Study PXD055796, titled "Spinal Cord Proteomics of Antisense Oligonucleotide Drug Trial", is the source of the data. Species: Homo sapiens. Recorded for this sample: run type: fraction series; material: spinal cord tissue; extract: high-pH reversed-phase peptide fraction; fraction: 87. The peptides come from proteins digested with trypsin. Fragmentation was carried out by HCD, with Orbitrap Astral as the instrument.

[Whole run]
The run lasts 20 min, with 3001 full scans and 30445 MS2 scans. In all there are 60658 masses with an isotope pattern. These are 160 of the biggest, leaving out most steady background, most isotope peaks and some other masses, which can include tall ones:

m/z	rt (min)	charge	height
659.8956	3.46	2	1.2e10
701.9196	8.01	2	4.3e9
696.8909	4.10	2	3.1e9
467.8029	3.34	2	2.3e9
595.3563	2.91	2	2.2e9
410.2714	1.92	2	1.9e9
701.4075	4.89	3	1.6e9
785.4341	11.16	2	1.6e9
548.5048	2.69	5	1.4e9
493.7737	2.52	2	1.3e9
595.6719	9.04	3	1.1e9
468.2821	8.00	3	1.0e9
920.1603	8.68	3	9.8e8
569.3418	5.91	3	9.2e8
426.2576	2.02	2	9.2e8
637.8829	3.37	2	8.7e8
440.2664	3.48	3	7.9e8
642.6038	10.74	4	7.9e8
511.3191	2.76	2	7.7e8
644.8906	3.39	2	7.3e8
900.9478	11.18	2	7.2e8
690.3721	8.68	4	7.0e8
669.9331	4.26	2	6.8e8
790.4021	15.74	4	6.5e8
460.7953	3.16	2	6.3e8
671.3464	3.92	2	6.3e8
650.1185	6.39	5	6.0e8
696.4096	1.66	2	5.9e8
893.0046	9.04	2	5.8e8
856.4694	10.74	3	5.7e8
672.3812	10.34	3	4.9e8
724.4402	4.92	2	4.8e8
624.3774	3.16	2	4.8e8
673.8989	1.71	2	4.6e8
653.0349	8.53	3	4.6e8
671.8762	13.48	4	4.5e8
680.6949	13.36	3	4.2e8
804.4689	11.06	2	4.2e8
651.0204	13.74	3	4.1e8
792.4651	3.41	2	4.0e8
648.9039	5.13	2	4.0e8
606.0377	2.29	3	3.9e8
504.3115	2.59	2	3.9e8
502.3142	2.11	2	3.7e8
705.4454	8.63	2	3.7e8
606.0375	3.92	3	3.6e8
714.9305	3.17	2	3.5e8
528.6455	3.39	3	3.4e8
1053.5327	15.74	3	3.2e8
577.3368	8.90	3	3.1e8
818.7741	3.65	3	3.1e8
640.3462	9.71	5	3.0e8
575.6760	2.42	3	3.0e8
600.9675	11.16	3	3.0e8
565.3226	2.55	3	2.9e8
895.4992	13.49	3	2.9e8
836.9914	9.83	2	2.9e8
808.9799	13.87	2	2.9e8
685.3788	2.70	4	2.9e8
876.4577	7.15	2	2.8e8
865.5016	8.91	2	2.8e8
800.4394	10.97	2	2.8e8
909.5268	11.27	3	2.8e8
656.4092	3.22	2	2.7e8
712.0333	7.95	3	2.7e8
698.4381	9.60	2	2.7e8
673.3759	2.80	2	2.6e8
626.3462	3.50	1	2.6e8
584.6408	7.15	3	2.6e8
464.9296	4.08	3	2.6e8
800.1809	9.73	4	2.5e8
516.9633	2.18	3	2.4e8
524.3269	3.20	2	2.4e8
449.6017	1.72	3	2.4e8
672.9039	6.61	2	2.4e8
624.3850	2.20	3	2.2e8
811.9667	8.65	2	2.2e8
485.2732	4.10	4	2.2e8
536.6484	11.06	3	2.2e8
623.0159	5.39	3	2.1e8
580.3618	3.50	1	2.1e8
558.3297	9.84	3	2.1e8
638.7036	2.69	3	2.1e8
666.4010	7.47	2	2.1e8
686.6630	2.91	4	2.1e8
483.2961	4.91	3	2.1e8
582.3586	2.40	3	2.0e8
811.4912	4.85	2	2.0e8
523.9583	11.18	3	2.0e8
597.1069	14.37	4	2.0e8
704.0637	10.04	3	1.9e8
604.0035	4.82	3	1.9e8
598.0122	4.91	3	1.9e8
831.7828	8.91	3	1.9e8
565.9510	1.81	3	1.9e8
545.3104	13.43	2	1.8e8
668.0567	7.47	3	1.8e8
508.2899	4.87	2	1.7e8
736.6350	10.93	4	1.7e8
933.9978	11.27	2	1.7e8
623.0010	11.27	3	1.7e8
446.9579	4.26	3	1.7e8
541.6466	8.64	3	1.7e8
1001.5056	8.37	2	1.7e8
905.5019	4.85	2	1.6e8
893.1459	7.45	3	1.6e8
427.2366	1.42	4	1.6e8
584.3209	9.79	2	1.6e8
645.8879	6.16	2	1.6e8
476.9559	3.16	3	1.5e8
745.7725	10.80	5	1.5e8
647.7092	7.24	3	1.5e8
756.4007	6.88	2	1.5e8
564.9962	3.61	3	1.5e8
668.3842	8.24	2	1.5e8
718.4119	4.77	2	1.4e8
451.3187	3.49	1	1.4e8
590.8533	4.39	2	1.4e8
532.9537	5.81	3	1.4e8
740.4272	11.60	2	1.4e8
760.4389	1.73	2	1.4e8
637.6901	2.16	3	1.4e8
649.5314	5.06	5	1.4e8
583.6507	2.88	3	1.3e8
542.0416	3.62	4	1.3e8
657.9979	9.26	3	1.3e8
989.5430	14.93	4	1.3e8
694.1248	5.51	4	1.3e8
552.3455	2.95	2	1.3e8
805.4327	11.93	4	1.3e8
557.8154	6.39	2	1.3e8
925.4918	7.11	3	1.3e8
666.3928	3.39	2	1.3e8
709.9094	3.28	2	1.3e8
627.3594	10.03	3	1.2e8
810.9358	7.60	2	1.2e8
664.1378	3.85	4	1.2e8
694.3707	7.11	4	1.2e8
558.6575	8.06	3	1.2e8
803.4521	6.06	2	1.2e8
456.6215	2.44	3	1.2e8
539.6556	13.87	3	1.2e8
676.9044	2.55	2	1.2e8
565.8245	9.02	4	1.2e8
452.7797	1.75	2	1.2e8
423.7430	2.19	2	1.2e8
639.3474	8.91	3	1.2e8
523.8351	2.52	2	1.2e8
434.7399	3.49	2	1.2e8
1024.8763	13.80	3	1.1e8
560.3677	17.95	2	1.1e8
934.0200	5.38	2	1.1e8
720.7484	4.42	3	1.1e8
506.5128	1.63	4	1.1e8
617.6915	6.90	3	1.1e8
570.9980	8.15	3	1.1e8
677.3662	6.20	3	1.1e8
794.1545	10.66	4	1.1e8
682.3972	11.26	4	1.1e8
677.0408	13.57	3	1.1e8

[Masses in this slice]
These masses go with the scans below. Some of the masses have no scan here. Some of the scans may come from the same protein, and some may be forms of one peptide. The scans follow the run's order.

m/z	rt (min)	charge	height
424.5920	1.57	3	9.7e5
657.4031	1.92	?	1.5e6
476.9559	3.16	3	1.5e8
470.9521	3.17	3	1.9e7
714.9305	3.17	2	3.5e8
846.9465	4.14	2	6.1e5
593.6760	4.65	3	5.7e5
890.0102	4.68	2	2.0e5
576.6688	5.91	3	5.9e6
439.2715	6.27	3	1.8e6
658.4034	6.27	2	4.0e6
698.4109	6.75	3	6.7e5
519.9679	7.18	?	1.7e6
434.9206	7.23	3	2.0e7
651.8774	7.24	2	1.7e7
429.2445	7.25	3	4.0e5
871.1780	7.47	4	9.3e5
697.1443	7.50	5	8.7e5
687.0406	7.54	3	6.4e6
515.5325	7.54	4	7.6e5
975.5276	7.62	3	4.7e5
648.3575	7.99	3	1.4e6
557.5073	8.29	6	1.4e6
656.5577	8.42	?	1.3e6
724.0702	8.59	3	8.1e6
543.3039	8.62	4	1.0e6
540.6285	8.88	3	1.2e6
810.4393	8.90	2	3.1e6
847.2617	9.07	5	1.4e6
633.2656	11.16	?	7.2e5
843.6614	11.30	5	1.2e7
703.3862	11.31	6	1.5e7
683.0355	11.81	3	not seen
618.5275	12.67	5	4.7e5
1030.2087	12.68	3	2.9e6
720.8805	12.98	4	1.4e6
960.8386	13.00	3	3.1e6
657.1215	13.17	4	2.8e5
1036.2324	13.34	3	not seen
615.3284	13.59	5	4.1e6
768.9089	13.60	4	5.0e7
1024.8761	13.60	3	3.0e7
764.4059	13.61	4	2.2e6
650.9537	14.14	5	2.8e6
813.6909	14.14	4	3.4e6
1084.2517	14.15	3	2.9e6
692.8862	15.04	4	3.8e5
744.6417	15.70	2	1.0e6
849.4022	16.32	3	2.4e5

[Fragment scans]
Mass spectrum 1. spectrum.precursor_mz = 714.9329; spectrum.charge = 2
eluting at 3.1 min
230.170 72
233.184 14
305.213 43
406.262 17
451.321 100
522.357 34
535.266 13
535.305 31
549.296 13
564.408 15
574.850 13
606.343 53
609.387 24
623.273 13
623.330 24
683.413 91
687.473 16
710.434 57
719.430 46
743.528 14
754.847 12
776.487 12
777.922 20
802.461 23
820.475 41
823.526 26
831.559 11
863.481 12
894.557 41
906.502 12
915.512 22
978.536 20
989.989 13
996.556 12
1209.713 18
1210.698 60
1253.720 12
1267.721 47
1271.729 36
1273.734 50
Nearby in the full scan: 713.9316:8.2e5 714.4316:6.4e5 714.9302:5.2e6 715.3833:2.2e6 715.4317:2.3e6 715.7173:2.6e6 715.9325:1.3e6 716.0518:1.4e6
Proposed peptide: [TMTpro]-TEALTSAK[TMTpro] - very high
Protein: Gelsolin (GSN, P06396)
What each peak is: 451.321 [y1], 522.357 [y2], 609.387 [y3], 710.434 [y4], 823.526 [y5], 894.557 [y6], 406.262 [b1], 535.305 [b2], 606.343 [b3], 719.430 [b4], 820.475 [b5], 978.536 [b7], 802.461 [b5-18], 305.213 [cleaved tag]

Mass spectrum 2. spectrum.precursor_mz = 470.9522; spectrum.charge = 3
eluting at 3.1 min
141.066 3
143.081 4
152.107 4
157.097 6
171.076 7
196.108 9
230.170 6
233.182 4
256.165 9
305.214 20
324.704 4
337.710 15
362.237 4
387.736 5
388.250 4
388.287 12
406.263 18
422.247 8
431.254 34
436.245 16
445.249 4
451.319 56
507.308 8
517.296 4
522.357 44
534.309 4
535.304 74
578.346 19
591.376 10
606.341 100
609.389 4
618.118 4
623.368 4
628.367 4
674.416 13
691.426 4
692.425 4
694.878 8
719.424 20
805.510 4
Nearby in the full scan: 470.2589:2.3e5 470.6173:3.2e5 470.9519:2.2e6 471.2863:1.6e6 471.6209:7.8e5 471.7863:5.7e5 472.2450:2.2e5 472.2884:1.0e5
Relative to scan 1, this peptide measures about 18.02 Da lighter. Shared peaks include scan 1's b1, b2, b3, b4, y1, y2 and y3. Shifted by that mass: that scan's y4 to 692.425, y5 to 805.510.
Proposed peptide: [TMTpro]-TEALT[Dehydrated]SAK[TMTpro] - moderate or [TMTpro]-TEALTS[Dehydrated]AK[TMTpro] - very low
Protein: Gelsolin (GSN, P06396)
What each peak is, taking the likeliest candidate: 451.319 [y1], 522.357 [y2], 609.389 [y3], 692.425 [y4], 805.510 [y5], 406.263 [b1], 535.304 [b2], 606.341 [b3], 719.424 [b4], 591.376 [y3-18], 674.416 [y4-18], 337.710 [y4-18^2], 517.296 [b2-18], 507.308 [a2], 578.346 [a3], 691.426 [a4], 143.081 [internal T[Dehydrated]S-28], 171.076 [internal T[Dehydrated]S], 305.214 [cleaved tag]

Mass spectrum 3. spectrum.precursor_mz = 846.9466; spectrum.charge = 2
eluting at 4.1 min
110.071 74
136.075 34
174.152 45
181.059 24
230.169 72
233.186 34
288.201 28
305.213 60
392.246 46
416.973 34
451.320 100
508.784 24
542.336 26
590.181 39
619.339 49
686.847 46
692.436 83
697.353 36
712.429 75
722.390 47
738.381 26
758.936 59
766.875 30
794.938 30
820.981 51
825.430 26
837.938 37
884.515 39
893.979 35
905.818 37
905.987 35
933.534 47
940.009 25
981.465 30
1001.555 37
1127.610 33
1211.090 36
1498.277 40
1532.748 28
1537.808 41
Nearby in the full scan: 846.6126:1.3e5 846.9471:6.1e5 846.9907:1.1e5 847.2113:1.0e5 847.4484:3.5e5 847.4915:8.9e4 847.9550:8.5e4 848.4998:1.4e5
Proposed peptide: [TMTpro]-SC[Carbamidomethyl]LGGSDNFK[TMTpro] - low
Protein: Prostaglandin E synthase 3 (PTGES3, Q15185), if the peptide is right
What each peak is: 451.320 [y1], 712.429 [y3], 392.246 [b1], 722.390 [b4], 981.465 [b7], 837.938 [precursor-18^2], 305.213 [cleaved tag]

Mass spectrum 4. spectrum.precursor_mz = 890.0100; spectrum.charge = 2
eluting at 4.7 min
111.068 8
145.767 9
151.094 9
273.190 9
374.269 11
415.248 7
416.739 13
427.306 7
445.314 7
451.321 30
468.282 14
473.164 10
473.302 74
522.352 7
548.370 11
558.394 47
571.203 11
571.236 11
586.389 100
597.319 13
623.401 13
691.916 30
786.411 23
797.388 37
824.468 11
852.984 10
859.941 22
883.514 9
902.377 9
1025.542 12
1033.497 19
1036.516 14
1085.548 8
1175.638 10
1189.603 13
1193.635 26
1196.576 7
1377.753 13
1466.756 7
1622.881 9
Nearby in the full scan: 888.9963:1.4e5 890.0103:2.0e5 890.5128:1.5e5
Proposed peptide: [TMTpro]-PALPAGTEDTAK[TMTpro] - very high
Protein: Gelsolin (GSN, P06396)
What each peak is: 451.321 [y1], 522.352 [y2], 623.401 [y3], 1025.542 [y7], 1193.635 [y9], 597.319 [y9^2], 1377.753 [y11], 473.302 [b2], 586.389 [b3], 1175.638 [y9-18], 374.269 [a1], 445.314 [a2], 558.394 [a3], 571.236 [internal PAGTED]

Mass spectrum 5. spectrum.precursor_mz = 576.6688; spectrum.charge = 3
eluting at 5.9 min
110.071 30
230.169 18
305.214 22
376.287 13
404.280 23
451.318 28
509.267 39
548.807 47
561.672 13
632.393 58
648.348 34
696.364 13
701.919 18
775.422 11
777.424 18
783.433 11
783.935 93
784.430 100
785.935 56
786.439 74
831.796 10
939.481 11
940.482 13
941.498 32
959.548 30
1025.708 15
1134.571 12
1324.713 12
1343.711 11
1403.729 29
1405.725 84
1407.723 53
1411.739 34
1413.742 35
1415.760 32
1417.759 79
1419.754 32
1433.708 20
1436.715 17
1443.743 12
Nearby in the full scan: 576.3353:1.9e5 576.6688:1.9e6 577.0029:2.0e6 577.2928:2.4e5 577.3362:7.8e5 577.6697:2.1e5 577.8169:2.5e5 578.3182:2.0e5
Proposed peptide: [TMTpro]-VVEHPEFLK[TMTpro] and a sodium ion in place of a proton (+21.982 Da), position not fixed by the fragments - high
Protein: Gelsolin (GSN, P06396)
What each peak is: 451.318 [y1], 959.548 [y5], 548.807 [y6^2], 1324.713 [y8], 404.280 [b1], 632.393 [b3], 509.267 [b6^2], 376.287 [a1], 110.071 [imm. H], 305.214 [cleaved tag]

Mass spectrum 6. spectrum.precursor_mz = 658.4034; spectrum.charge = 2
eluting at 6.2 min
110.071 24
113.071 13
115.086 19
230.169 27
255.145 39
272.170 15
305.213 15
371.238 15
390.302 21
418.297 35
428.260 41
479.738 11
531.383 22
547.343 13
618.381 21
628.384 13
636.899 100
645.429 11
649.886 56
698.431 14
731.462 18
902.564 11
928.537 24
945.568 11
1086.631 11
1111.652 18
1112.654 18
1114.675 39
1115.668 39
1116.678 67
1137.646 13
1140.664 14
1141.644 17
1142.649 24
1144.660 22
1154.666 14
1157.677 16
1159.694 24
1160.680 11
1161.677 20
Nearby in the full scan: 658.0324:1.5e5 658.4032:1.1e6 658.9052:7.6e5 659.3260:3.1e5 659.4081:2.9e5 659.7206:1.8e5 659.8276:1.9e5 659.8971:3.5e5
Proposed peptide: [TMTpro]-LAELR[Deamidated]GVPR - high
Protein: Dihydropyrimidinase-related protein 2 (DPYSL2, Q16555)
What each peak is: 272.170 [y2], 371.238 [y3], 428.260 [y4], 698.431 [y6], 418.297 [b1], 618.381 [b3], 731.462 [b4], 945.568 [b6], 255.145 [y2-17], 928.537 [b6-17], 390.302 [a1], 649.886 [precursor-17^2], 305.213 [cleaved tag]

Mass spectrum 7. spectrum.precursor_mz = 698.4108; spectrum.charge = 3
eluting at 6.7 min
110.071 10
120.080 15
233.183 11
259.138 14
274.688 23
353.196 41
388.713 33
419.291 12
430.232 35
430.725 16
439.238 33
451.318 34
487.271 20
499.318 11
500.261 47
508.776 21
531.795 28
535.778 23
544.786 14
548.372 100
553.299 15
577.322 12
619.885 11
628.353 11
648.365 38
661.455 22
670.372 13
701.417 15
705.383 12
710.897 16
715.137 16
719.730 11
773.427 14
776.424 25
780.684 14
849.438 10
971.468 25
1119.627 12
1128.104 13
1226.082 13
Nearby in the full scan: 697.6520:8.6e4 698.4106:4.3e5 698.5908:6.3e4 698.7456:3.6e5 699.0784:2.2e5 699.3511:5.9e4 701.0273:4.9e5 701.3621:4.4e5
Proposed peptide: [TMTpro]-ANSAGATR[Deamidated]AVEVLPK[TMTpro] - high
Protein: Gelsolin (GSN, P06396)
What each peak is: 451.318 [y1], 548.372 [y2], 274.688 [y2^2], 661.455 [y3], 577.322 [b3], 648.365 [b4], 705.383 [b5], 776.424 [b6], 553.299 [b9^2], 773.427 [b13^2], 508.776 [b8-18^2], 544.786 [b9-17^2]

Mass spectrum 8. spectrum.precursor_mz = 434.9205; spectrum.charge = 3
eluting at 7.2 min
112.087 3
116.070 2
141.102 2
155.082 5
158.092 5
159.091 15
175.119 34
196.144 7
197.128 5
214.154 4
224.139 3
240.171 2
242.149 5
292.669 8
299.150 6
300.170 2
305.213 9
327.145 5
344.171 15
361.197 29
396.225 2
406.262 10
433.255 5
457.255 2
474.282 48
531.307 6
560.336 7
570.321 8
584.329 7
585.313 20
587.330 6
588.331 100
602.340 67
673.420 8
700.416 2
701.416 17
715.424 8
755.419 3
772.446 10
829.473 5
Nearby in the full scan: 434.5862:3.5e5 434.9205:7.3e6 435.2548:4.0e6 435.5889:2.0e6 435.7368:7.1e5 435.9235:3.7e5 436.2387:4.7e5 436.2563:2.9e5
Proposed peptide: [TMTpro]-EPGLQIWR - very high
Protein: Gelsolin (GSN, P06396)
What each peak is: 175.119 [y1], 361.197 [y2], 474.282 [y3], 602.340 [y4], 715.424 [y5], 772.446 [y6], 531.307 [b2], 588.331 [b3], 701.416 [b4], 829.473 [b5], 158.092 [y1-17], 344.171 [y2-17], 457.255 [y3-17], 584.329 [y4-18], 585.313 [y4-17], 755.419 [y6-17], 570.321 [b3-18], 406.262 [a1], 560.336 [a3], 673.420 [a4], 155.082 [internal PG], 214.154 [internal LQ-28], 242.149 [internal LQ], 300.170 [internal IW], 396.225 [internal PGLQ], 112.087 [imm. R-17], 159.091 [imm. W], 305.213 [cleaved tag]

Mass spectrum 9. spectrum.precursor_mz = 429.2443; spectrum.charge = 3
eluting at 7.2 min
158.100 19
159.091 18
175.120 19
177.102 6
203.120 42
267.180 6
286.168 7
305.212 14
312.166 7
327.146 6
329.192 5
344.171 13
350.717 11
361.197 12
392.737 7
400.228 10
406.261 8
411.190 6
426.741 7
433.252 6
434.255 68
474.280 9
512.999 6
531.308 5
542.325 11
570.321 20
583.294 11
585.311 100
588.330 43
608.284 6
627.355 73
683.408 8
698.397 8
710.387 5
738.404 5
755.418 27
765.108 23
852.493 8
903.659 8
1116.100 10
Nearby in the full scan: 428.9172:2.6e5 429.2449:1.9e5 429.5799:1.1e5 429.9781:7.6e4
Relative to scan 8, this peptide measures about 17.03 Da lighter. The peaks in common include that scan's b2, b3, y1, y2 and y3. Moved by the same mass: that scan's y4 to 585.311, y5 to 698.397, y6 to 755.418.
Proposed peptide: [TMTpro]-EPGLQ[Ammonia-loss]IWR - moderate
Protein: Gelsolin (GSN, P06396), if the peptide is right
What each peak is: 175.120 [y1], 361.197 [y2], 474.280 [y3], 585.311 [y4], 698.397 [y5], 755.418 [y6], 426.741 [y7^2], 434.255 [b1], 531.308 [b2], 588.330 [b3], 344.171 [y2-17], 570.321 [b3-18], 683.408 [b4-18], 406.261 [a1], 159.091 [imm. W], 305.212 [cleaved tag]

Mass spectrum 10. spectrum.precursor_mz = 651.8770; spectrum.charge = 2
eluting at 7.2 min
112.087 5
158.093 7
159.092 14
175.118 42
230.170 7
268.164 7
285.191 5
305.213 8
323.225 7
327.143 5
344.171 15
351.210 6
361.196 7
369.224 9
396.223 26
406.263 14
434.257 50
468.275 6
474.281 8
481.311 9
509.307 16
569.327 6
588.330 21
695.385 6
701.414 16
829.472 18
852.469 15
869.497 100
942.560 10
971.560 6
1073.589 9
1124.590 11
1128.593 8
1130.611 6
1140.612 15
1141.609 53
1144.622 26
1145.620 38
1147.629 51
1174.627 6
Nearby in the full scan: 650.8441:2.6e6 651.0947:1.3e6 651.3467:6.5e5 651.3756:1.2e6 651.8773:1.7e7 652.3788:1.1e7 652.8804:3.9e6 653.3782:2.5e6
The same neutral mass as scan 8, at another charge and at about the same time. Recurring here: that scan's b3, b4, b5, y1, y2 and y3.
Proposed peptide: [TMTpro]-EPGLQIWR - very high
Protein: Gelsolin (GSN, P06396)
What each peak is: 175.118 [y1], 361.196 [y2], 474.281 [y3], 869.497 [y7], 434.257 [b1], 588.330 [b3], 701.414 [b4], 829.472 [b5], 942.560 [b6], 158.093 [y1-17], 344.171 [y2-17], 852.469 [y7-17], 406.263 [a1], 268.164 [internal PGL], 396.223 [internal PGLQ], 509.307 [internal PGLQI], 695.385 [internal PGLQIW], 112.087 [imm. R-17], 159.092 [imm. W], 305.213 [cleaved tag]

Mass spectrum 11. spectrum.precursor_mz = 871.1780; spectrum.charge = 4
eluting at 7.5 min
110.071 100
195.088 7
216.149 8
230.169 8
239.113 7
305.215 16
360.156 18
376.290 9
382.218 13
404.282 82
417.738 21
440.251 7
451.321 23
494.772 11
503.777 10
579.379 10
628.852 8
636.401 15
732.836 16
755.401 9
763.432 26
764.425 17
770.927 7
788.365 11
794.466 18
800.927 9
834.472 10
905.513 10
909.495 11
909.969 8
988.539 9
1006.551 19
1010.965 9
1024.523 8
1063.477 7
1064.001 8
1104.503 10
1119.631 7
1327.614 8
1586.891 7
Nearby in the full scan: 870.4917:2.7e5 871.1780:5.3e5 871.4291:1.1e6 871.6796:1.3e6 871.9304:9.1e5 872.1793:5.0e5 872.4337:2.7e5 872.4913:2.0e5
Proposed peptide: [TMTpro]-VPFDAATLHTSTAMAAQHGMDDDGTGQK[TMTpro] - very high
Protein: Gelsolin (GSN, P06396)
What each peak is: 451.321 [y1], 579.379 [y2], 636.401 [y3], 794.466 [y5], 909.495 [y6], 1024.523 [y7], 1327.614 [y10], 732.836 [y11^2], 788.365 [y20^3], 404.282 [b1], 763.432 [b4], 834.472 [b5], 905.513 [b6], 1006.551 [b7], 1119.631 [b8], 628.852 [b9^2], 909.969 [b15^2], 1010.965 [y17-17^2], 1104.503 [y19-18^2], 988.539 [b7-18], 376.290 [a1], 195.088 [internal HG], 239.113 [internal HT], 360.156 [internal PFD], 110.071 [imm. H], 305.215 [cleaved tag]

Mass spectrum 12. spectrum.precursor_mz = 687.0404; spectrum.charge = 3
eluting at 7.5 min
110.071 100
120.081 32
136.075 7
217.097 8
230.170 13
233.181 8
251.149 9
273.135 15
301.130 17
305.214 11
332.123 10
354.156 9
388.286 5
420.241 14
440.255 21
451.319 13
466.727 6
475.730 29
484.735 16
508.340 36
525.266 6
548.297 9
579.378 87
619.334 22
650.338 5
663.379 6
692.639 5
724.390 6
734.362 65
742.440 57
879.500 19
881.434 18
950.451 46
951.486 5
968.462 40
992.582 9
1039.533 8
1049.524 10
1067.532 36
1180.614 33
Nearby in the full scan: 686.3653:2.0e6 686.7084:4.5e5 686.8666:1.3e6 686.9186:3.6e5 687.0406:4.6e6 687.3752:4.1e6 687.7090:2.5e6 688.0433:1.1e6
Proposed peptide: [TMTpro]-DQADFSVLHYAGK[TMTpro] - very high
Protein: Myosin-14 (MYH14, Q7Z406)
What each peak is: 451.319 [y1], 508.340 [y2], 579.378 [y3], 742.440 [y4], 879.500 [y5], 440.255 [y5^2], 992.582 [y6], 663.379 [y9^2], 420.241 [b1], 548.297 [b2], 619.334 [b3], 734.362 [b4], 881.434 [b5], 968.462 [b6], 1067.532 [b7], 1180.614 [b8], 950.451 [b6-18], 1049.524 [b7-18], 650.338 [b9-18^2], 1039.533 [a7], 251.149 [internal LH], 273.135 [internal HY-28], 301.130 [internal HY], 110.071 [imm. H], 120.081 [imm. F], 136.075 [imm. Y], 305.214 [cleaved tag]

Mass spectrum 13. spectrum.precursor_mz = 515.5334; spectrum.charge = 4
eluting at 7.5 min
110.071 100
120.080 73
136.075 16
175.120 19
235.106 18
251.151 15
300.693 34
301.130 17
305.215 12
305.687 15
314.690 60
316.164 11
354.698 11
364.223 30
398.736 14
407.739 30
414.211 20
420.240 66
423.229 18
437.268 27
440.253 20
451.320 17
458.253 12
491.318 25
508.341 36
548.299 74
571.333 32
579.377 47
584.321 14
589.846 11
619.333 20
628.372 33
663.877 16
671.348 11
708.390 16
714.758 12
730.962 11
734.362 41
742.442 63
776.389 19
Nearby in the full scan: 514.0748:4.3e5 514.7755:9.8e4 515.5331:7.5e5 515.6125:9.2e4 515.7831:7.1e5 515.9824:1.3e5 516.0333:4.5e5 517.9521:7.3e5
The same neutral mass as scan 12, in a different charge state and at about the same time. The peaks in common include that scan's b2, b3, b4, y1, y2, y3, y4 and y5^2.
Proposed peptide: [TMTpro]-DQADFSVLHYAGK[TMTpro] - very high
Protein: Myosin-14 (MYH14, Q7Z406)
What each peak is: 451.320 [y1], 508.341 [y2], 579.377 [y3], 742.442 [y4], 440.253 [y5^2], 589.846 [y8^2], 420.240 [b1], 548.299 [b2], 619.333 [b3], 734.362 [b4], 776.389 [b11^2], 491.318 [y2-17], 235.106 [internal FS], 251.151 [internal LH], 301.130 [internal HY], 414.211 [internal LHY], 110.071 [imm. H], 120.080 [imm. F], 136.075 [imm. Y], 305.215 [cleaved tag]

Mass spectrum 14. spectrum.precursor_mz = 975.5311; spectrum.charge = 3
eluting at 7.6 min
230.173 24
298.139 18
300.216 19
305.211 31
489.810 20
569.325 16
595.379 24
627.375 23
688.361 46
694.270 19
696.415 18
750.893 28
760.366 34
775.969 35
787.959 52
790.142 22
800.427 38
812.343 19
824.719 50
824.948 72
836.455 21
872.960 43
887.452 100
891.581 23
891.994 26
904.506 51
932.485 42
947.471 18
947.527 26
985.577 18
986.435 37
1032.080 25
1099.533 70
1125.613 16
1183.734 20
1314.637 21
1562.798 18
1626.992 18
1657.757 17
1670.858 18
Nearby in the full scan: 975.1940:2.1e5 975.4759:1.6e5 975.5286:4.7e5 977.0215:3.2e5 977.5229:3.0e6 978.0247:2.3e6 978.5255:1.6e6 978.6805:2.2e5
Proposed peptide: [TMTpro]-SK[TMTpro]PGQ[Deamidated]FIRSVDPDSPAEASGLR via the M+1 peak - very low or [TMTpro]-SK[TMTpro]PGQFIRSVDPDSPAEASGLR via the M+2 peak - very low
Protein: Na(+)/H(+) exchange regulatory cofactor NHE-RF1 (NHERF1, O14745), if the peptide is right
What each peak is, taking the likeliest candidate: 800.427 [y8], 887.452 [y9], 1099.533 [y11], 489.810 [b4^2], 904.506 [b11-17^2], 298.139 [internal PAE]

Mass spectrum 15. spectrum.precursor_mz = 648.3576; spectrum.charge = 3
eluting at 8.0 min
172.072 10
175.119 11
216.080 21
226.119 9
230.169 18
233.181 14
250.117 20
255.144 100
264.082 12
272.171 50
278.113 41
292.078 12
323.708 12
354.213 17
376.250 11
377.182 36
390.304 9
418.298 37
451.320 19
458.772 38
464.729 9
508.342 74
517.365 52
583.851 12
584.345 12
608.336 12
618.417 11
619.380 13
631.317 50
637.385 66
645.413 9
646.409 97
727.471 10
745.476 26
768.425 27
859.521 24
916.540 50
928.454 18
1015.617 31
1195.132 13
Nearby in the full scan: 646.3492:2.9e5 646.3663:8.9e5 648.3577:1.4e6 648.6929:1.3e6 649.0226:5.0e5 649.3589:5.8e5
Proposed peptide: [TMTpro]-IVEVNGVC[Carbamidomethyl]MEGK[TMTpro] - very high
Protein: Na(+)/H(+) exchange regulatory cofactor NHE-RF1 (NHERF1, O14745)
What each peak is: 451.320 [y1], 508.342 [y2], 637.385 [y3], 768.425 [y4], 928.454 [y5], 464.729 [y5^2], 418.298 [b1], 517.365 [b2], 646.409 [b3], 745.476 [b4], 859.521 [b5], 916.540 [b6], 1015.617 [b7], 619.380 [y3-18], 727.471 [b4-18], 390.304 [a1], 618.417 [a3], 172.072 [internal NG], 264.082 [internal C[Carbamidomethyl]M-28], 292.078 [internal C[Carbamidomethyl]M]

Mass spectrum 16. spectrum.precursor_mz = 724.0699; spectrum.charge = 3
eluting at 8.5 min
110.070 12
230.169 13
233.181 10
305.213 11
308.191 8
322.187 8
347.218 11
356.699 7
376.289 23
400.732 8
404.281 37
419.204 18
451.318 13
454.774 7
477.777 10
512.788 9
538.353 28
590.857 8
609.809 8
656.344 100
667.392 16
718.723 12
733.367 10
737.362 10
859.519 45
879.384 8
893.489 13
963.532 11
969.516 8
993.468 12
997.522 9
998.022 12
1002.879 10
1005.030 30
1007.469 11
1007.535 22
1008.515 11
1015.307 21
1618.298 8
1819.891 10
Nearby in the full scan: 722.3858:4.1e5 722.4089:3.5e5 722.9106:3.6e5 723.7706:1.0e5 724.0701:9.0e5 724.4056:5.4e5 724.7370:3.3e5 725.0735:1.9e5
Proposed peptide: [TMTpro]-VINIDFRDPEESK[TMTpro] - very high
Protein: Prolyl endopeptidase (PREP, P48147)
What each peak is: 451.318 [y1], 538.353 [y2], 667.392 [y3], 893.489 [y5], 1008.515 [y6], 656.344 [y8^2], 404.281 [b1], 859.519 [b5], 376.289 [a1], 419.204 [internal DFR], 305.213 [cleaved tag]

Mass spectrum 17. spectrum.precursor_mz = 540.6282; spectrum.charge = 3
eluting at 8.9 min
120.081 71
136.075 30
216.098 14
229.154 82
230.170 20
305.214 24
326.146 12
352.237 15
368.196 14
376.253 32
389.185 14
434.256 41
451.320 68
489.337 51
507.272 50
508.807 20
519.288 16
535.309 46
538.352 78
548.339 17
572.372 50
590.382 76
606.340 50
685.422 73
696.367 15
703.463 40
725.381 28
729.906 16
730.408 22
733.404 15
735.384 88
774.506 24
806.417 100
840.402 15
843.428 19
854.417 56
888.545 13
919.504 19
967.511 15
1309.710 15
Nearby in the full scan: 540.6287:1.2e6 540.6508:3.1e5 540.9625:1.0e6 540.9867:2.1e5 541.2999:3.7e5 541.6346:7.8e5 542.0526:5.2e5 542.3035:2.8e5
Proposed peptide: [TMTpro]-AITIANQTNC[Carbamidomethyl]PL - very high
Protein: Dihydropyrimidinase-related protein 2 (DPYSL2, Q16555)
What each peak is: 229.154 [y2], 389.185 [y3], 376.253 [b1], 489.337 [b2], 590.382 [b3], 703.463 [b4], 774.506 [b5], 888.545 [b6], 572.372 [b3-18], 305.214 [cleaved tag]

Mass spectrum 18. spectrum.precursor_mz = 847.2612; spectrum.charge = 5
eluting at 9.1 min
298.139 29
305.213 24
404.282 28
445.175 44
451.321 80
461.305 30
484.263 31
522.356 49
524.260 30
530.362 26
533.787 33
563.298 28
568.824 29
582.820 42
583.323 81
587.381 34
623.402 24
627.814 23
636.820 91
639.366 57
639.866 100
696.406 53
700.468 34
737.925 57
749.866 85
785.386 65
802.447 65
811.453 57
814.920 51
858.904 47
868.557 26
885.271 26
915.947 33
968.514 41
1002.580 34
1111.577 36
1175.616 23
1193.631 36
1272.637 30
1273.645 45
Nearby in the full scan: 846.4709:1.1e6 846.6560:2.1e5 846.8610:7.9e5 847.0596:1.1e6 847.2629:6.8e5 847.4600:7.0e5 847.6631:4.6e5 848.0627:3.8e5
Proposed peptide: [TMTpro]-VHVSEEGTEPEAM[Oxidation]LQVLGPK[TMTpro]PALPAGTEDTAK[TMTpro] via the M+2 peak - high
Protein: Gelsolin (GSN, P06396)
What each peak is: 451.321 [y1], 522.356 [y2], 623.402 [y3], 968.514 [y6], 1193.631 [y9], 1002.580 [y14^2], 404.282 [b1], 1272.637 [b9], 636.820 [b9^2], 749.866 [b11^2], 785.386 [b12^2], 858.904 [b13^2], 1175.616 [y9-18], 484.263 [b6-18^2], 563.298 [b8-18^2], 627.814 [b9-18^2], 298.139 [internal PEA], 445.175 [internal PEAM[Oxidation]], 530.362 [internal PK[TMTpro]], 587.381 [internal GPK[TMTpro]], 700.468 [internal LGPK[TMTpro]], 305.213 [cleaved tag], 1273.645 [b9 isotope]

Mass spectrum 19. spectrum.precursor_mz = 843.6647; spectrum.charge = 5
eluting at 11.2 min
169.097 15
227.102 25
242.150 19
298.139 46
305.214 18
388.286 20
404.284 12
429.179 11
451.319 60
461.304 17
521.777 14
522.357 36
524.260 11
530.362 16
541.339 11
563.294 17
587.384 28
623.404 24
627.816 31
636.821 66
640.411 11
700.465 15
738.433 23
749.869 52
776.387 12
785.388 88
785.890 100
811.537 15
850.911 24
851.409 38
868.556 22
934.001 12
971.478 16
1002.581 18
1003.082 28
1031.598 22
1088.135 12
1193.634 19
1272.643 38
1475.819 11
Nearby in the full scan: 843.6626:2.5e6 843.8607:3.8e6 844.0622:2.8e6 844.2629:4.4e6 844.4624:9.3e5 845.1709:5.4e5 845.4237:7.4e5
Compared with scan 4, the neutral mass is about 2435.28 Da heavier. Shared peaks include scan 4's y1, y2, y3 and y9.
Proposed peptide: [TMTpro]-VHVSEEGTEPEAMLQVLGPK[TMTpro]PALPAGTEDTAK[TMTpro] - high
Protein: Gelsolin (GSN, P06396)
What each peak is: 451.319 [y1], 522.357 [y2], 623.404 [y3], 738.433 [y4], 1193.634 [y9], 1002.581 [y14^2], 404.284 [b1], 541.339 [b2], 640.411 [b3], 521.777 [b7^2], 1272.643 [b9], 636.821 [b9^2], 749.869 [b11^2], 785.388 [b12^2], 850.911 [b13^2], 971.478 [b15^2], 563.294 [b8-18^2], 627.816 [b9-18^2], 776.387 [b12-18^2], 169.097 [internal PA], 227.102 [internal EP], 242.150 [internal LQ], 298.139 [internal PEA], 429.179 [internal PEAM], 530.362 [internal PK[TMTpro]], 587.384 [internal GPK[TMTpro]], 700.465 [internal LGPK[TMTpro]], 811.537 [internal PK[TMTpro]PAL], 305.214 [cleaved tag], 785.890 [b12^2 isotope], 851.409 [b13^2 isotope], 1003.082 [y14^2 isotope]

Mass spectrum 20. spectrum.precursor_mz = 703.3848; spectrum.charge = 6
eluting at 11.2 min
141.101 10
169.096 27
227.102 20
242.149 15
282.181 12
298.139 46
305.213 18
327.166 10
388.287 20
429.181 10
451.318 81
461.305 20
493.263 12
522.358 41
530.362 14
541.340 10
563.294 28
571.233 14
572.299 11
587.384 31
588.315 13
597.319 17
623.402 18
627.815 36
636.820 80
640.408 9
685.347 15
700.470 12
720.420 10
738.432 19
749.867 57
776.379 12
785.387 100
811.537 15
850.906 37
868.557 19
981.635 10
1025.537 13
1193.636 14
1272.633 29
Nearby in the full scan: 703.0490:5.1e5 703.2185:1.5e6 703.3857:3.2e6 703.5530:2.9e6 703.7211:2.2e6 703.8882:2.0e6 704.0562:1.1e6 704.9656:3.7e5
Proposed peptide: [TMTpro]-VHVSEEGTEPEAMLQVLGPK[TMTpro]PALPAGTEDTAK[TMTpro] via the M+1 peak - high
Protein: Gelsolin (GSN, P06396)
What each peak is: 451.318 [y1], 522.358 [y2], 623.402 [y3], 738.432 [y4], 1025.537 [y7], 1193.636 [y9], 597.319 [y9^2], 541.340 [b2], 640.408 [b3], 493.263 [b6^2], 572.299 [b8^2], 1272.633 [b9], 636.820 [b9^2], 685.347 [b10^2], 749.867 [b11^2], 785.387 [b12^2], 850.906 [b13^2], 720.420 [y4-18], 588.315 [y9-18^2], 563.294 [b8-18^2], 627.815 [b9-18^2], 776.379 [b12-18^2], 141.101 [internal PA-28], 169.096 [internal PA], 227.102 [internal EP], 242.149 [internal LQ], 282.181 [internal PAL], 298.139 [internal PEA], 327.166 [internal PAGT], 429.181 [internal PEAM], 530.362 [internal PK[TMTpro]], 571.233 [internal PAGTED], 587.384 [internal GPK[TMTpro]], 700.470 [internal LGPK[TMTpro]], 811.537 [internal PK[TMTpro]PAL], 305.213 [cleaved tag]

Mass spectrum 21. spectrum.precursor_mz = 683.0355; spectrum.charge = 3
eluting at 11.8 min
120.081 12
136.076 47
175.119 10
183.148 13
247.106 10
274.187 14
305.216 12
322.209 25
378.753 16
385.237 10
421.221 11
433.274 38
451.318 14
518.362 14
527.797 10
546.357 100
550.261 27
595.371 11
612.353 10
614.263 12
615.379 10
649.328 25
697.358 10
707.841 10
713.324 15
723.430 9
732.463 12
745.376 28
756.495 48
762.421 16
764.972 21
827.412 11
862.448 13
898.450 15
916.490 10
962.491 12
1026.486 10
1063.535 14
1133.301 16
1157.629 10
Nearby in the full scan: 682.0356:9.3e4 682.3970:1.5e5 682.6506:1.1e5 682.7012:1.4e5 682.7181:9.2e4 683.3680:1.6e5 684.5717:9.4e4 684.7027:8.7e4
Proposed peptide: [TMTpro]-QLPIYTEAIVEM[Oxidation]YR via the M+1 peak - very high
Protein: Myosin-14 (MYH14, Q7Z406)
What each peak is: 175.119 [y1], 614.263 [y4], 713.324 [y5], 1026.486 [y8], 433.274 [b1], 546.357 [b2], 756.495 [b4], 421.221 [y3-64], 550.261 [y4-64], 649.328 [y5-64], 962.491 [y8-64], 518.362 [a2], 136.076 [imm. Y], 305.216 [cleaved tag]

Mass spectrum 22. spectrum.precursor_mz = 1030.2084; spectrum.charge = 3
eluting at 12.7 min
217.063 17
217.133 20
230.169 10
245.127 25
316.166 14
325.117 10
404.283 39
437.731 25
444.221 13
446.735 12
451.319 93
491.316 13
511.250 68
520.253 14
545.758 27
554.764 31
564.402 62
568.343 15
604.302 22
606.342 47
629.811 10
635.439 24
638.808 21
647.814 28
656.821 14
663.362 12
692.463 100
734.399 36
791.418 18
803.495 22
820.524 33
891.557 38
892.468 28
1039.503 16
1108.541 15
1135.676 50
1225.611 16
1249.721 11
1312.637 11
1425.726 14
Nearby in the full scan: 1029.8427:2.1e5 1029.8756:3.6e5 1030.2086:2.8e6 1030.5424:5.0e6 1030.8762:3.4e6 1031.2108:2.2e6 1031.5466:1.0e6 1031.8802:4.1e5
Proposed peptide: [TMTpro]-VSN[Deamidated]GAGTM[Oxidation]SVSLVADENPFAQGALK[TMTpro] - very high
Protein: Gelsolin (GSN, P06396)
What each peak is: 451.319 [y1], 564.402 [y2], 635.439 [y3], 692.463 [y4], 820.524 [y5], 891.557 [y6], 1135.676 [y8], 568.343 [y8^2], 1249.721 [y9], 404.283 [b1], 491.316 [b2], 606.342 [b3], 663.362 [b4], 734.399 [b5], 791.418 [b6], 892.468 [b7], 1039.503 [b8], 1225.611 [b10], 1312.637 [b11], 1425.726 [b12], 803.495 [y5-17], 217.133 [internal PF-28], 245.127 [internal PF], 316.166 [internal PFA], 444.221 [internal PFAQ]

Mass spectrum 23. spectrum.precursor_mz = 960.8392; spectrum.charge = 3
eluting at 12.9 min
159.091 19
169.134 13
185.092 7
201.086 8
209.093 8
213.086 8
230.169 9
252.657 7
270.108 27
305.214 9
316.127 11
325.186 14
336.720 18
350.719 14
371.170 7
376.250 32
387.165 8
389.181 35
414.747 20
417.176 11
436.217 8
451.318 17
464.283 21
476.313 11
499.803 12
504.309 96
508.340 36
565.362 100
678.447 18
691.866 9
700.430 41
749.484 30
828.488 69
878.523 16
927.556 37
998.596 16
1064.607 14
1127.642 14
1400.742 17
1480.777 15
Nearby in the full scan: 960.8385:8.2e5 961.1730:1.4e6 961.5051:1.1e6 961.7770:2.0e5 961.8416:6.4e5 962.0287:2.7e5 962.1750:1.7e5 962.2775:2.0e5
Proposed peptide: [TMTpro]-AQPVQVAEGSEPDGFWEALGGK[TMTpro] - very high
Protein: Gelsolin (GSN, P06396)
What each peak is: 451.318 [y1], 508.340 [y2], 565.362 [y3], 678.447 [y4], 749.484 [y5], 878.523 [y6], 1064.607 [y7], 1480.777 [y11], 376.250 [b1], 504.309 [b2], 700.430 [b4], 828.488 [b5], 927.556 [b6], 998.596 [b7], 1127.642 [b8], 1400.742 [b11], 476.313 [a2], 185.092 [internal PD-28], 201.086 [internal AE], 213.086 [internal PD], 270.108 [internal PDG], 316.127 [internal WE], 325.186 [internal QPV], 387.165 [internal WEA], 417.176 [internal PDGF], 159.091 [imm. W], 305.214 [cleaved tag]

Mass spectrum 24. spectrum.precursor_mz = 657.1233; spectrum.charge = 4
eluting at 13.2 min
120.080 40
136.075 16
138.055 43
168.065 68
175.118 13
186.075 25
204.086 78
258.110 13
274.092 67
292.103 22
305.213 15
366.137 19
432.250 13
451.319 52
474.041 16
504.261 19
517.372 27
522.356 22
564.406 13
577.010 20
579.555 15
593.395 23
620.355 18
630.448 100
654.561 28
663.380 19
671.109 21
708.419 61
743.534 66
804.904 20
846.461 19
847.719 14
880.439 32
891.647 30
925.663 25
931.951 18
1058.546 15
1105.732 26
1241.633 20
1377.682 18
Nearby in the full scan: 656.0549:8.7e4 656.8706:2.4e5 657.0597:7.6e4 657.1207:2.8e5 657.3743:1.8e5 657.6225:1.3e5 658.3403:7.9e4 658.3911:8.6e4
Proposed peptide: [TMTpro]-VLIIITDGEATDSGNIDAAK[TMTpro] via the M+1 peak - high
Protein: Integrin alpha-L (ITGAL, P20701)
What each peak is: 451.319 [y1], 522.356 [y2], 593.395 [y3], 708.419 [y4], 630.448 [b3], 743.534 [b4], 305.213 [cleaved tag]

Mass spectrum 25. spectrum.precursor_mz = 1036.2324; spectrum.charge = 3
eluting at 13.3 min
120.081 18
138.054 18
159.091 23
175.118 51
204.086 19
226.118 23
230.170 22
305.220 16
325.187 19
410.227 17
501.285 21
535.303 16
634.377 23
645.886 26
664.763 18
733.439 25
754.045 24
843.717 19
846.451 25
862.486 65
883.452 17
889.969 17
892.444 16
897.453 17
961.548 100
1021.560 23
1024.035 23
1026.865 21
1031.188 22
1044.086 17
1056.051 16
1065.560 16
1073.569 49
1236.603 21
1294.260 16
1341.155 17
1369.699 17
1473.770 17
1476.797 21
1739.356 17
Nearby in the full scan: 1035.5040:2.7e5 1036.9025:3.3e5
Proposed peptide: [TMTpro]-ETVVEVPQVTWEDIGGLEDVK[TMTpro]R - high
Protein: Transitional endoplasmic reticulum ATPase (VCP, P55072)
What each peak is: 175.118 [y1], 645.886 [y9^2], 1073.569 [y16^2], 535.303 [b2], 634.377 [b3], 733.439 [b4], 862.486 [b5], 961.548 [b6], 325.187 [internal VPQ], 159.091 [imm. W]

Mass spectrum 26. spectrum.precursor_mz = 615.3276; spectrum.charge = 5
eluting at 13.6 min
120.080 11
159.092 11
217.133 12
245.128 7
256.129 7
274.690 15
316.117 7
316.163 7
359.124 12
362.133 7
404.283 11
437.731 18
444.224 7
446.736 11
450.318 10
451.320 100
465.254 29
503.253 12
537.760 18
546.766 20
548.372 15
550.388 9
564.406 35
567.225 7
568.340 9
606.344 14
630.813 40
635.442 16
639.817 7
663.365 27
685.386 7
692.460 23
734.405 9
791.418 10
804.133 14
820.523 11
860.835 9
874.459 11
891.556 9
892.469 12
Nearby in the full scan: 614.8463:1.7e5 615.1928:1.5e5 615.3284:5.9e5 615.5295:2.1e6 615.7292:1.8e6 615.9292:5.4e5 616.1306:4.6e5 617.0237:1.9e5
Against scan 22, this peptide measures about 16.00 Da lighter. Recurring here: that scan's b7, y1, y2, y3, y4, y5, y6 and y8^2.
Proposed peptide: [TMTpro]-VSN[Deamidated]GAGTMSVSLVADENPFAQGALK[TMTpro] - high
Protein: Gelsolin (GSN, P06396)
What each peak is: 451.320 [y1], 564.406 [y2], 635.442 [y3], 692.460 [y4], 820.523 [y5], 891.556 [y6], 568.340 [y8^2], 404.283 [b1], 606.344 [b3], 663.365 [b4], 734.405 [b5], 791.418 [b6], 892.469 [b7], 874.459 [b7-18], 217.133 [internal PF-28], 245.128 [internal PF], 316.117 [internal ADE], 316.163 [internal PFA], 444.224 [internal PFAQ], 120.080 [imm. F]

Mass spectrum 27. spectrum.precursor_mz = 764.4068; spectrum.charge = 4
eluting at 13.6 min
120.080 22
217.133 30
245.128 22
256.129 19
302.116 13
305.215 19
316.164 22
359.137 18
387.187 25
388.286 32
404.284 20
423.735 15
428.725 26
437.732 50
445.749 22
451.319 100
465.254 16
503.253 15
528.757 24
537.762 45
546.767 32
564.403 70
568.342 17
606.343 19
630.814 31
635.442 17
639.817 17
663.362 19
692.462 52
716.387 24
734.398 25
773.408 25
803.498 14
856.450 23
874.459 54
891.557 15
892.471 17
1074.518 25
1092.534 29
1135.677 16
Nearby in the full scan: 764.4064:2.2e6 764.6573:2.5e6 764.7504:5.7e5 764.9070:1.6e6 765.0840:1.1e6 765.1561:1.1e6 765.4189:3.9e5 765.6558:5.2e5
Proposed peptide: [TMTpro]-VSN[Ammonia-loss]GAGTMSVSLVADENPFAQGALK[TMTpro] - very low
Protein: Gelsolin (GSN, P06396), if the peptide is right
What each peak is: 451.319 [y1], 564.403 [y2], 635.442 [y3], 692.462 [y4], 891.557 [y6], 1135.677 [y8], 568.342 [y8^2], 404.284 [b1], 716.387 [b5], 773.408 [b6], 874.459 [b7], 1092.534 [b9], 803.498 [y5-17], 856.450 [b7-18], 1074.518 [b9-18], 217.133 [internal PF-28], 245.128 [internal PF], 316.164 [internal PFA], 120.080 [imm. F], 305.215 [cleaved tag]

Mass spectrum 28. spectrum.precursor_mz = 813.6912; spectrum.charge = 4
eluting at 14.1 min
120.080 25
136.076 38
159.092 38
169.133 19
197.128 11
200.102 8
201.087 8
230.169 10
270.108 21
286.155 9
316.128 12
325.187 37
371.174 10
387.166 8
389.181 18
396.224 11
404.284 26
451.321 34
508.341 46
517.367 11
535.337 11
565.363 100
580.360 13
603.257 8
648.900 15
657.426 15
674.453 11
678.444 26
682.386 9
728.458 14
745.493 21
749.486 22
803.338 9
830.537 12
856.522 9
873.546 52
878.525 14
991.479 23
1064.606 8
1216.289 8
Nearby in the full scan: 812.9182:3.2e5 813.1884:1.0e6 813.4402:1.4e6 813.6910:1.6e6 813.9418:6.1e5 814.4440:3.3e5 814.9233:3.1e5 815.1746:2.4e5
Proposed peptide: [TMTpro]-VLRAQ[Deamidated]PVQVAEGSEPDGFWEALGGK[TMTpro] via the M+2 peak - high
Protein: Gelsolin (GSN, P06396)
What each peak is: 451.321 [y1], 508.341 [y2], 565.363 [y3], 678.444 [y4], 749.486 [y5], 878.525 [y6], 1064.606 [y7], 404.284 [b1], 517.367 [b2], 873.546 [b5], 535.337 [b7^2], 648.900 [b9^2], 856.522 [b5-17], 169.133 [internal PV-28], 197.128 [internal PV], 201.087 [internal AQ[Deamidated]], 270.108 [internal PDG], 316.128 [internal WE], 325.187 [internal PVQ], 387.166 [internal WEA], 603.257 [internal PDGFW], 120.080 [imm. F], 159.092 [imm. W]

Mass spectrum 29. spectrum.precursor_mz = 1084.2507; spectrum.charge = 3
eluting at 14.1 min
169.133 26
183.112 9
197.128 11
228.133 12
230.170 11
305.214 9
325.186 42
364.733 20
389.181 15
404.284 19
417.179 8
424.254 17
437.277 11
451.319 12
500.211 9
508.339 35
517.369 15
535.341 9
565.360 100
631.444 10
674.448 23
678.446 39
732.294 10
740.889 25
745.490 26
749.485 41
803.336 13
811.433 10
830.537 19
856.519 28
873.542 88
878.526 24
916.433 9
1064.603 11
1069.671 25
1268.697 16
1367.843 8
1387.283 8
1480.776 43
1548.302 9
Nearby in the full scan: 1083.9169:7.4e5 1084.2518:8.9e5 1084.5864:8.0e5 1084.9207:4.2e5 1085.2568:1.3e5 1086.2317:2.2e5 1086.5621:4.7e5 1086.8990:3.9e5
Proposed peptide: [TMTpro]-VLRAQ[Deamidated]PVQVAEGSEPDGFWEALGGK[TMTpro] via the M+1 peak - high
Protein: Gelsolin (GSN, P06396)
What each peak is: 451.319 [y1], 508.339 [y2], 565.360 [y3], 678.446 [y4], 749.485 [y5], 878.526 [y6], 1064.603 [y7], 1268.697 [y9], 1480.776 [y11], 740.889 [y11^2], 404.284 [b1], 517.369 [b2], 873.542 [b5], 437.277 [b5^2], 1069.671 [b7], 535.341 [b7^2], 1367.843 [b10], 856.519 [b5-17], 169.133 [internal PV-28], 197.128 [internal PV], 228.133 [internal VQ], 325.186 [internal PVQ], 417.179 [internal PDGF], 424.254 [internal PVQV], 732.294 [internal PDGFWE], 305.214 [cleaved tag]

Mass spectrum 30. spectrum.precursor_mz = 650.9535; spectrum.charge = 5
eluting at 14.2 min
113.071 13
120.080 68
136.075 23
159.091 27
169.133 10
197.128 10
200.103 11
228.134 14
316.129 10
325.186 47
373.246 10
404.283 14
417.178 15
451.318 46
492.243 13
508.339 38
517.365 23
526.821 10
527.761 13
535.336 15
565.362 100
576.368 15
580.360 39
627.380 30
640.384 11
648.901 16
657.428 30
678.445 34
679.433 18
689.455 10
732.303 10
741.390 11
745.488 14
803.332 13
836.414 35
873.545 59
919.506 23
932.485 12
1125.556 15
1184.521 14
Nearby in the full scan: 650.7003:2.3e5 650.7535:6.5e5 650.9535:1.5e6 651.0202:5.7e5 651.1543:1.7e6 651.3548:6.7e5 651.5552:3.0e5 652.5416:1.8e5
Proposed peptide: [TMTpro]-VLRAQ[Deamidated]PVQVAEGSEPDGFWEALGGK[TMTpro] via the M+1 peak - moderate
Protein: Gelsolin (GSN, P06396), if the peptide is right
What each peak is: 451.318 [y1], 508.339 [y2], 565.362 [y3], 678.445 [y4], 404.283 [b1], 517.365 [b2], 873.545 [b5], 535.336 [b7^2], 648.901 [b9^2], 526.821 [b7-17^2], 640.384 [b9-17^2], 169.133 [internal PV-28], 197.128 [internal PV], 228.134 [internal VQ], 316.129 [internal WE], 325.186 [internal PVQ], 417.178 [internal PDGF], 120.080 [imm. F], 159.091 [imm. W]

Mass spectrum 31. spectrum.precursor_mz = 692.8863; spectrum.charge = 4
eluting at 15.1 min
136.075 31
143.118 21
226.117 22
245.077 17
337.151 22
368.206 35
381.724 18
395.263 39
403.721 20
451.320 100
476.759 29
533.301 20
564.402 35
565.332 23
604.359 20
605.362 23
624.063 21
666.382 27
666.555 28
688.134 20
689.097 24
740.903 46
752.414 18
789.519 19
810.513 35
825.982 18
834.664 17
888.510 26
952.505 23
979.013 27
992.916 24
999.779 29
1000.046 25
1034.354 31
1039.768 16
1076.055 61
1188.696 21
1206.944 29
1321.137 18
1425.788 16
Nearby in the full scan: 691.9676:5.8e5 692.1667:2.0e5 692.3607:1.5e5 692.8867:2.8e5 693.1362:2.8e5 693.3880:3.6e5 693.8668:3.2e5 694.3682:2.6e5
Proposed peptide: [TMTpro]-M[Oxidation]ITSAAGIISLLDEDEPQLK[TMTpro] - high
Protein: 26S proteasome non-ATPase regulatory subunit 1 (PSMD1, Q99460)
What each peak is: 451.320 [y1], 564.402 [y2], 789.519 [y4], 395.263 [y4^2], 752.414 [y10^2], 565.332 [b2], 666.382 [b3], 952.505 [b7], 1000.046 [y16-17^2], 888.510 [b7-64]

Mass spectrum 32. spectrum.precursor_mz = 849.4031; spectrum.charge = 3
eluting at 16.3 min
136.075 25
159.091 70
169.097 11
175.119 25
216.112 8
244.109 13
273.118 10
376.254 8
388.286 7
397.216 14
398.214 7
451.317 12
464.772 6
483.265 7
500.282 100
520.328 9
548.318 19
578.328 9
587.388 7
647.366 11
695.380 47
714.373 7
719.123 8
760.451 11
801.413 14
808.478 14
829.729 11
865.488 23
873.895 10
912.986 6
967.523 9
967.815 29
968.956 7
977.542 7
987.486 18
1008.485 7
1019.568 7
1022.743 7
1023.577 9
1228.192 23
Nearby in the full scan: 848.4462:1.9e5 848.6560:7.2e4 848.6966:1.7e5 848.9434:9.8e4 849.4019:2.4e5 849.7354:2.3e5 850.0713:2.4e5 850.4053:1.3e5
Proposed peptide: [TMTpro]-GWFLGWDDDYWSVDPLDR - very high
Protein: Gelsolin (GSN, P06396)
What each peak is: 175.119 [y1], 500.282 [y4], 714.373 [y6], 801.413 [y7], 987.486 [y8], 548.318 [b2], 695.380 [b3], 808.478 [b4], 865.488 [b5], 273.118 [y2-17], 483.265 [y4-17], 520.328 [a2], 216.112 [internal GW-28], 244.109 [internal GW], 136.075 [imm. Y], 159.091 [imm. W]

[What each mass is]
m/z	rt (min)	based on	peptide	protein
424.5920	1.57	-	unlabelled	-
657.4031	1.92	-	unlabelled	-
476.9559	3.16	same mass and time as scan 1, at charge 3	[TMTpro]-TEALTSAK[TMTpro]	GSN
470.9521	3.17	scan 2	[TMTpro]-TEALT[Dehydrated]SAK[TMTpro] (site uncertain)	GSN
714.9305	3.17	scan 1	[TMTpro]-TEALTSAK[TMTpro]	GSN
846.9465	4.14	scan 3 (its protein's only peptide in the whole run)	[TMTpro]-SC[Carbamidomethyl]LGGSDNFK[TMTpro] (uncertain)	PTGES3, if the peptide is right (rests on one peptide)
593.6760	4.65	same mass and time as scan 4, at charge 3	[TMTpro]-PALPAGTEDTAK[TMTpro]	GSN
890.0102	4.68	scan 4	[TMTpro]-PALPAGTEDTAK[TMTpro]	GSN
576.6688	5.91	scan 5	[TMTpro]-VVEHPEFLK[TMTpro] plus a sodium ion in place of a proton (+21.982 Da), site not determined	GSN
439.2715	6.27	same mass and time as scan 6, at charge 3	[TMTpro]-LAELR[Deamidated]GVPR	DPYSL2
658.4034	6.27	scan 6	[TMTpro]-LAELR[Deamidated]GVPR	DPYSL2
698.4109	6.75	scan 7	[TMTpro]-ANSAGATR[Deamidated]AVEVLPK[TMTpro]	GSN
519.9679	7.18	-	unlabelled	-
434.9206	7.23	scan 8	[TMTpro]-EPGLQIWR	GSN
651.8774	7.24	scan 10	[TMTpro]-EPGLQIWR	GSN
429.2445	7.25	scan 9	[TMTpro]-EPGLQ[Ammonia-loss]IWR (uncertain)	GSN, if the peptide is right
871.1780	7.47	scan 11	[TMTpro]-VPFDAATLHTSTAMAAQHGMDDDGTGQK[TMTpro]	GSN
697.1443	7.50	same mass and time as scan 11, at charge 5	[TMTpro]-VPFDAATLHTSTAMAAQHGMDDDGTGQK[TMTpro]	GSN
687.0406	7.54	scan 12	[TMTpro]-DQADFSVLHYAGK[TMTpro]	MYH14
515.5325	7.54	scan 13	[TMTpro]-DQADFSVLHYAGK[TMTpro]	MYH14
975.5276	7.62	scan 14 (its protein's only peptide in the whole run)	[TMTpro]-SK[TMTpro]PGQ[Deamidated]FIRSVDPDSPAEASGLR via the M+1 peak (only a guess)	NHERF1, if the peptide is right (rests on one peptide)
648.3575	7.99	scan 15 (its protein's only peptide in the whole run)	[TMTpro]-IVEVNGVC[Carbamidomethyl]MEGK[TMTpro]	NHERF1 (rests on one peptide)
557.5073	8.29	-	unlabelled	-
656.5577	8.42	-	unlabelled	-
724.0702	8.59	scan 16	[TMTpro]-VINIDFRDPEESK[TMTpro]	PREP
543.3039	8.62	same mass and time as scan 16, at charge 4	[TMTpro]-VINIDFRDPEESK[TMTpro]	PREP
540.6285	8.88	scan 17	[TMTpro]-AITIANQTNC[Carbamidomethyl]PL	DPYSL2
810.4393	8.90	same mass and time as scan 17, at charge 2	[TMTpro]-AITIANQTNC[Carbamidomethyl]PL	DPYSL2
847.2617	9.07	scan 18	[TMTpro]-VHVSEEGTEPEAM[Oxidation]LQVLGPK[TMTpro]PALPAGTEDTAK[TMTpro] via the M+2 peak	GSN
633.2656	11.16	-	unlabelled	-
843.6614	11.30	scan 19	[TMTpro]-VHVSEEGTEPEAMLQVLGPK[TMTpro]PALPAGTEDTAK[TMTpro]	GSN
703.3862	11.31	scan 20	[TMTpro]-VHVSEEGTEPEAMLQVLGPK[TMTpro]PALPAGTEDTAK[TMTpro] via the M+1 peak	GSN
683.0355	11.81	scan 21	[TMTpro]-QLPIYTEAIVEM[Oxidation]YR via the M+1 peak	MYH14
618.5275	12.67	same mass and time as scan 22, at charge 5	[TMTpro]-VSN[Deamidated]GAGTM[Oxidation]SVSLVADENPFAQGALK[TMTpro]	GSN
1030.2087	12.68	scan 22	[TMTpro]-VSN[Deamidated]GAGTM[Oxidation]SVSLVADENPFAQGALK[TMTpro]	GSN
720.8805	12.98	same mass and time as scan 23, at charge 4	[TMTpro]-AQPVQVAEGSEPDGFWEALGGK[TMTpro]	GSN
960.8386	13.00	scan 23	[TMTpro]-AQPVQVAEGSEPDGFWEALGGK[TMTpro]	GSN
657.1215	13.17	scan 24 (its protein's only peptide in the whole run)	[TMTpro]-VLIIITDGEATDSGNIDAAK[TMTpro] via the M+1 peak	ITGAL (rests on one peptide)
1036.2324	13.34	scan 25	[TMTpro]-ETVVEVPQVTWEDIGGLEDVK[TMTpro]R	VCP
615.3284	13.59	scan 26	[TMTpro]-VSN[Deamidated]GAGTMSVSLVADENPFAQGALK[TMTpro]	GSN
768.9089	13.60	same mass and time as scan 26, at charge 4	[TMTpro]-VSN[Deamidated]GAGTMSVSLVADENPFAQGALK[TMTpro]	GSN
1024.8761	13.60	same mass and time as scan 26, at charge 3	[TMTpro]-VSN[Deamidated]GAGTMSVSLVADENPFAQGALK[TMTpro]	GSN
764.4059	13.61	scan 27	[TMTpro]-VSN[Ammonia-loss]GAGTMSVSLVADENPFAQGALK[TMTpro] (only a guess)	GSN, if the peptide is right
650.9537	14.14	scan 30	[TMTpro]-VLRAQ[Deamidated]PVQVAEGSEPDGFWEALGGK[TMTpro] via the M+1 peak (uncertain)	GSN, if the peptide is right
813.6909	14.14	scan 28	[TMTpro]-VLRAQ[Deamidated]PVQVAEGSEPDGFWEALGGK[TMTpro] via the M+2 peak	GSN
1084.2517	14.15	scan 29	[TMTpro]-VLRAQ[Deamidated]PVQVAEGSEPDGFWEALGGK[TMTpro] via the M+1 peak	GSN
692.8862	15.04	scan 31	[TMTpro]-M[Oxidation]ITSAAGIISLLDEDEPQLK[TMTpro]	PSMD1
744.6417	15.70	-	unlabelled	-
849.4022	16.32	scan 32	[TMTpro]-GWFLGWDDDYWSVDPLDR	GSN

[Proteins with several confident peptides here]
- Scans 1, 2, 4, 5, 7, 8, 10, 11, 18, 19, 20, 22, 23, 26, 28, 29 and 32: 11 peptides of Gelsolin (GSN, P06396). These scans cover residues 53-61, 65-72, 258-289, 303-327, 420-447, 570-584, 624-648, 721-728 and 758-775 of its 782 residues. Scans 9, 27 and 30 may belong here too.
- Scans 6 and 17: 2 peptides of Dihydropyrimidinase-related protein 2 (DPYSL2, Q16555). These scans cover residues 239-250 and 488-496 of its 572 residues.
- Scans 12, 13 and 21: 2 peptides of Myosin-14 (MYH14, Q7Z406). These scans cover residues 150-163 and 590-602 of its 1995 residues.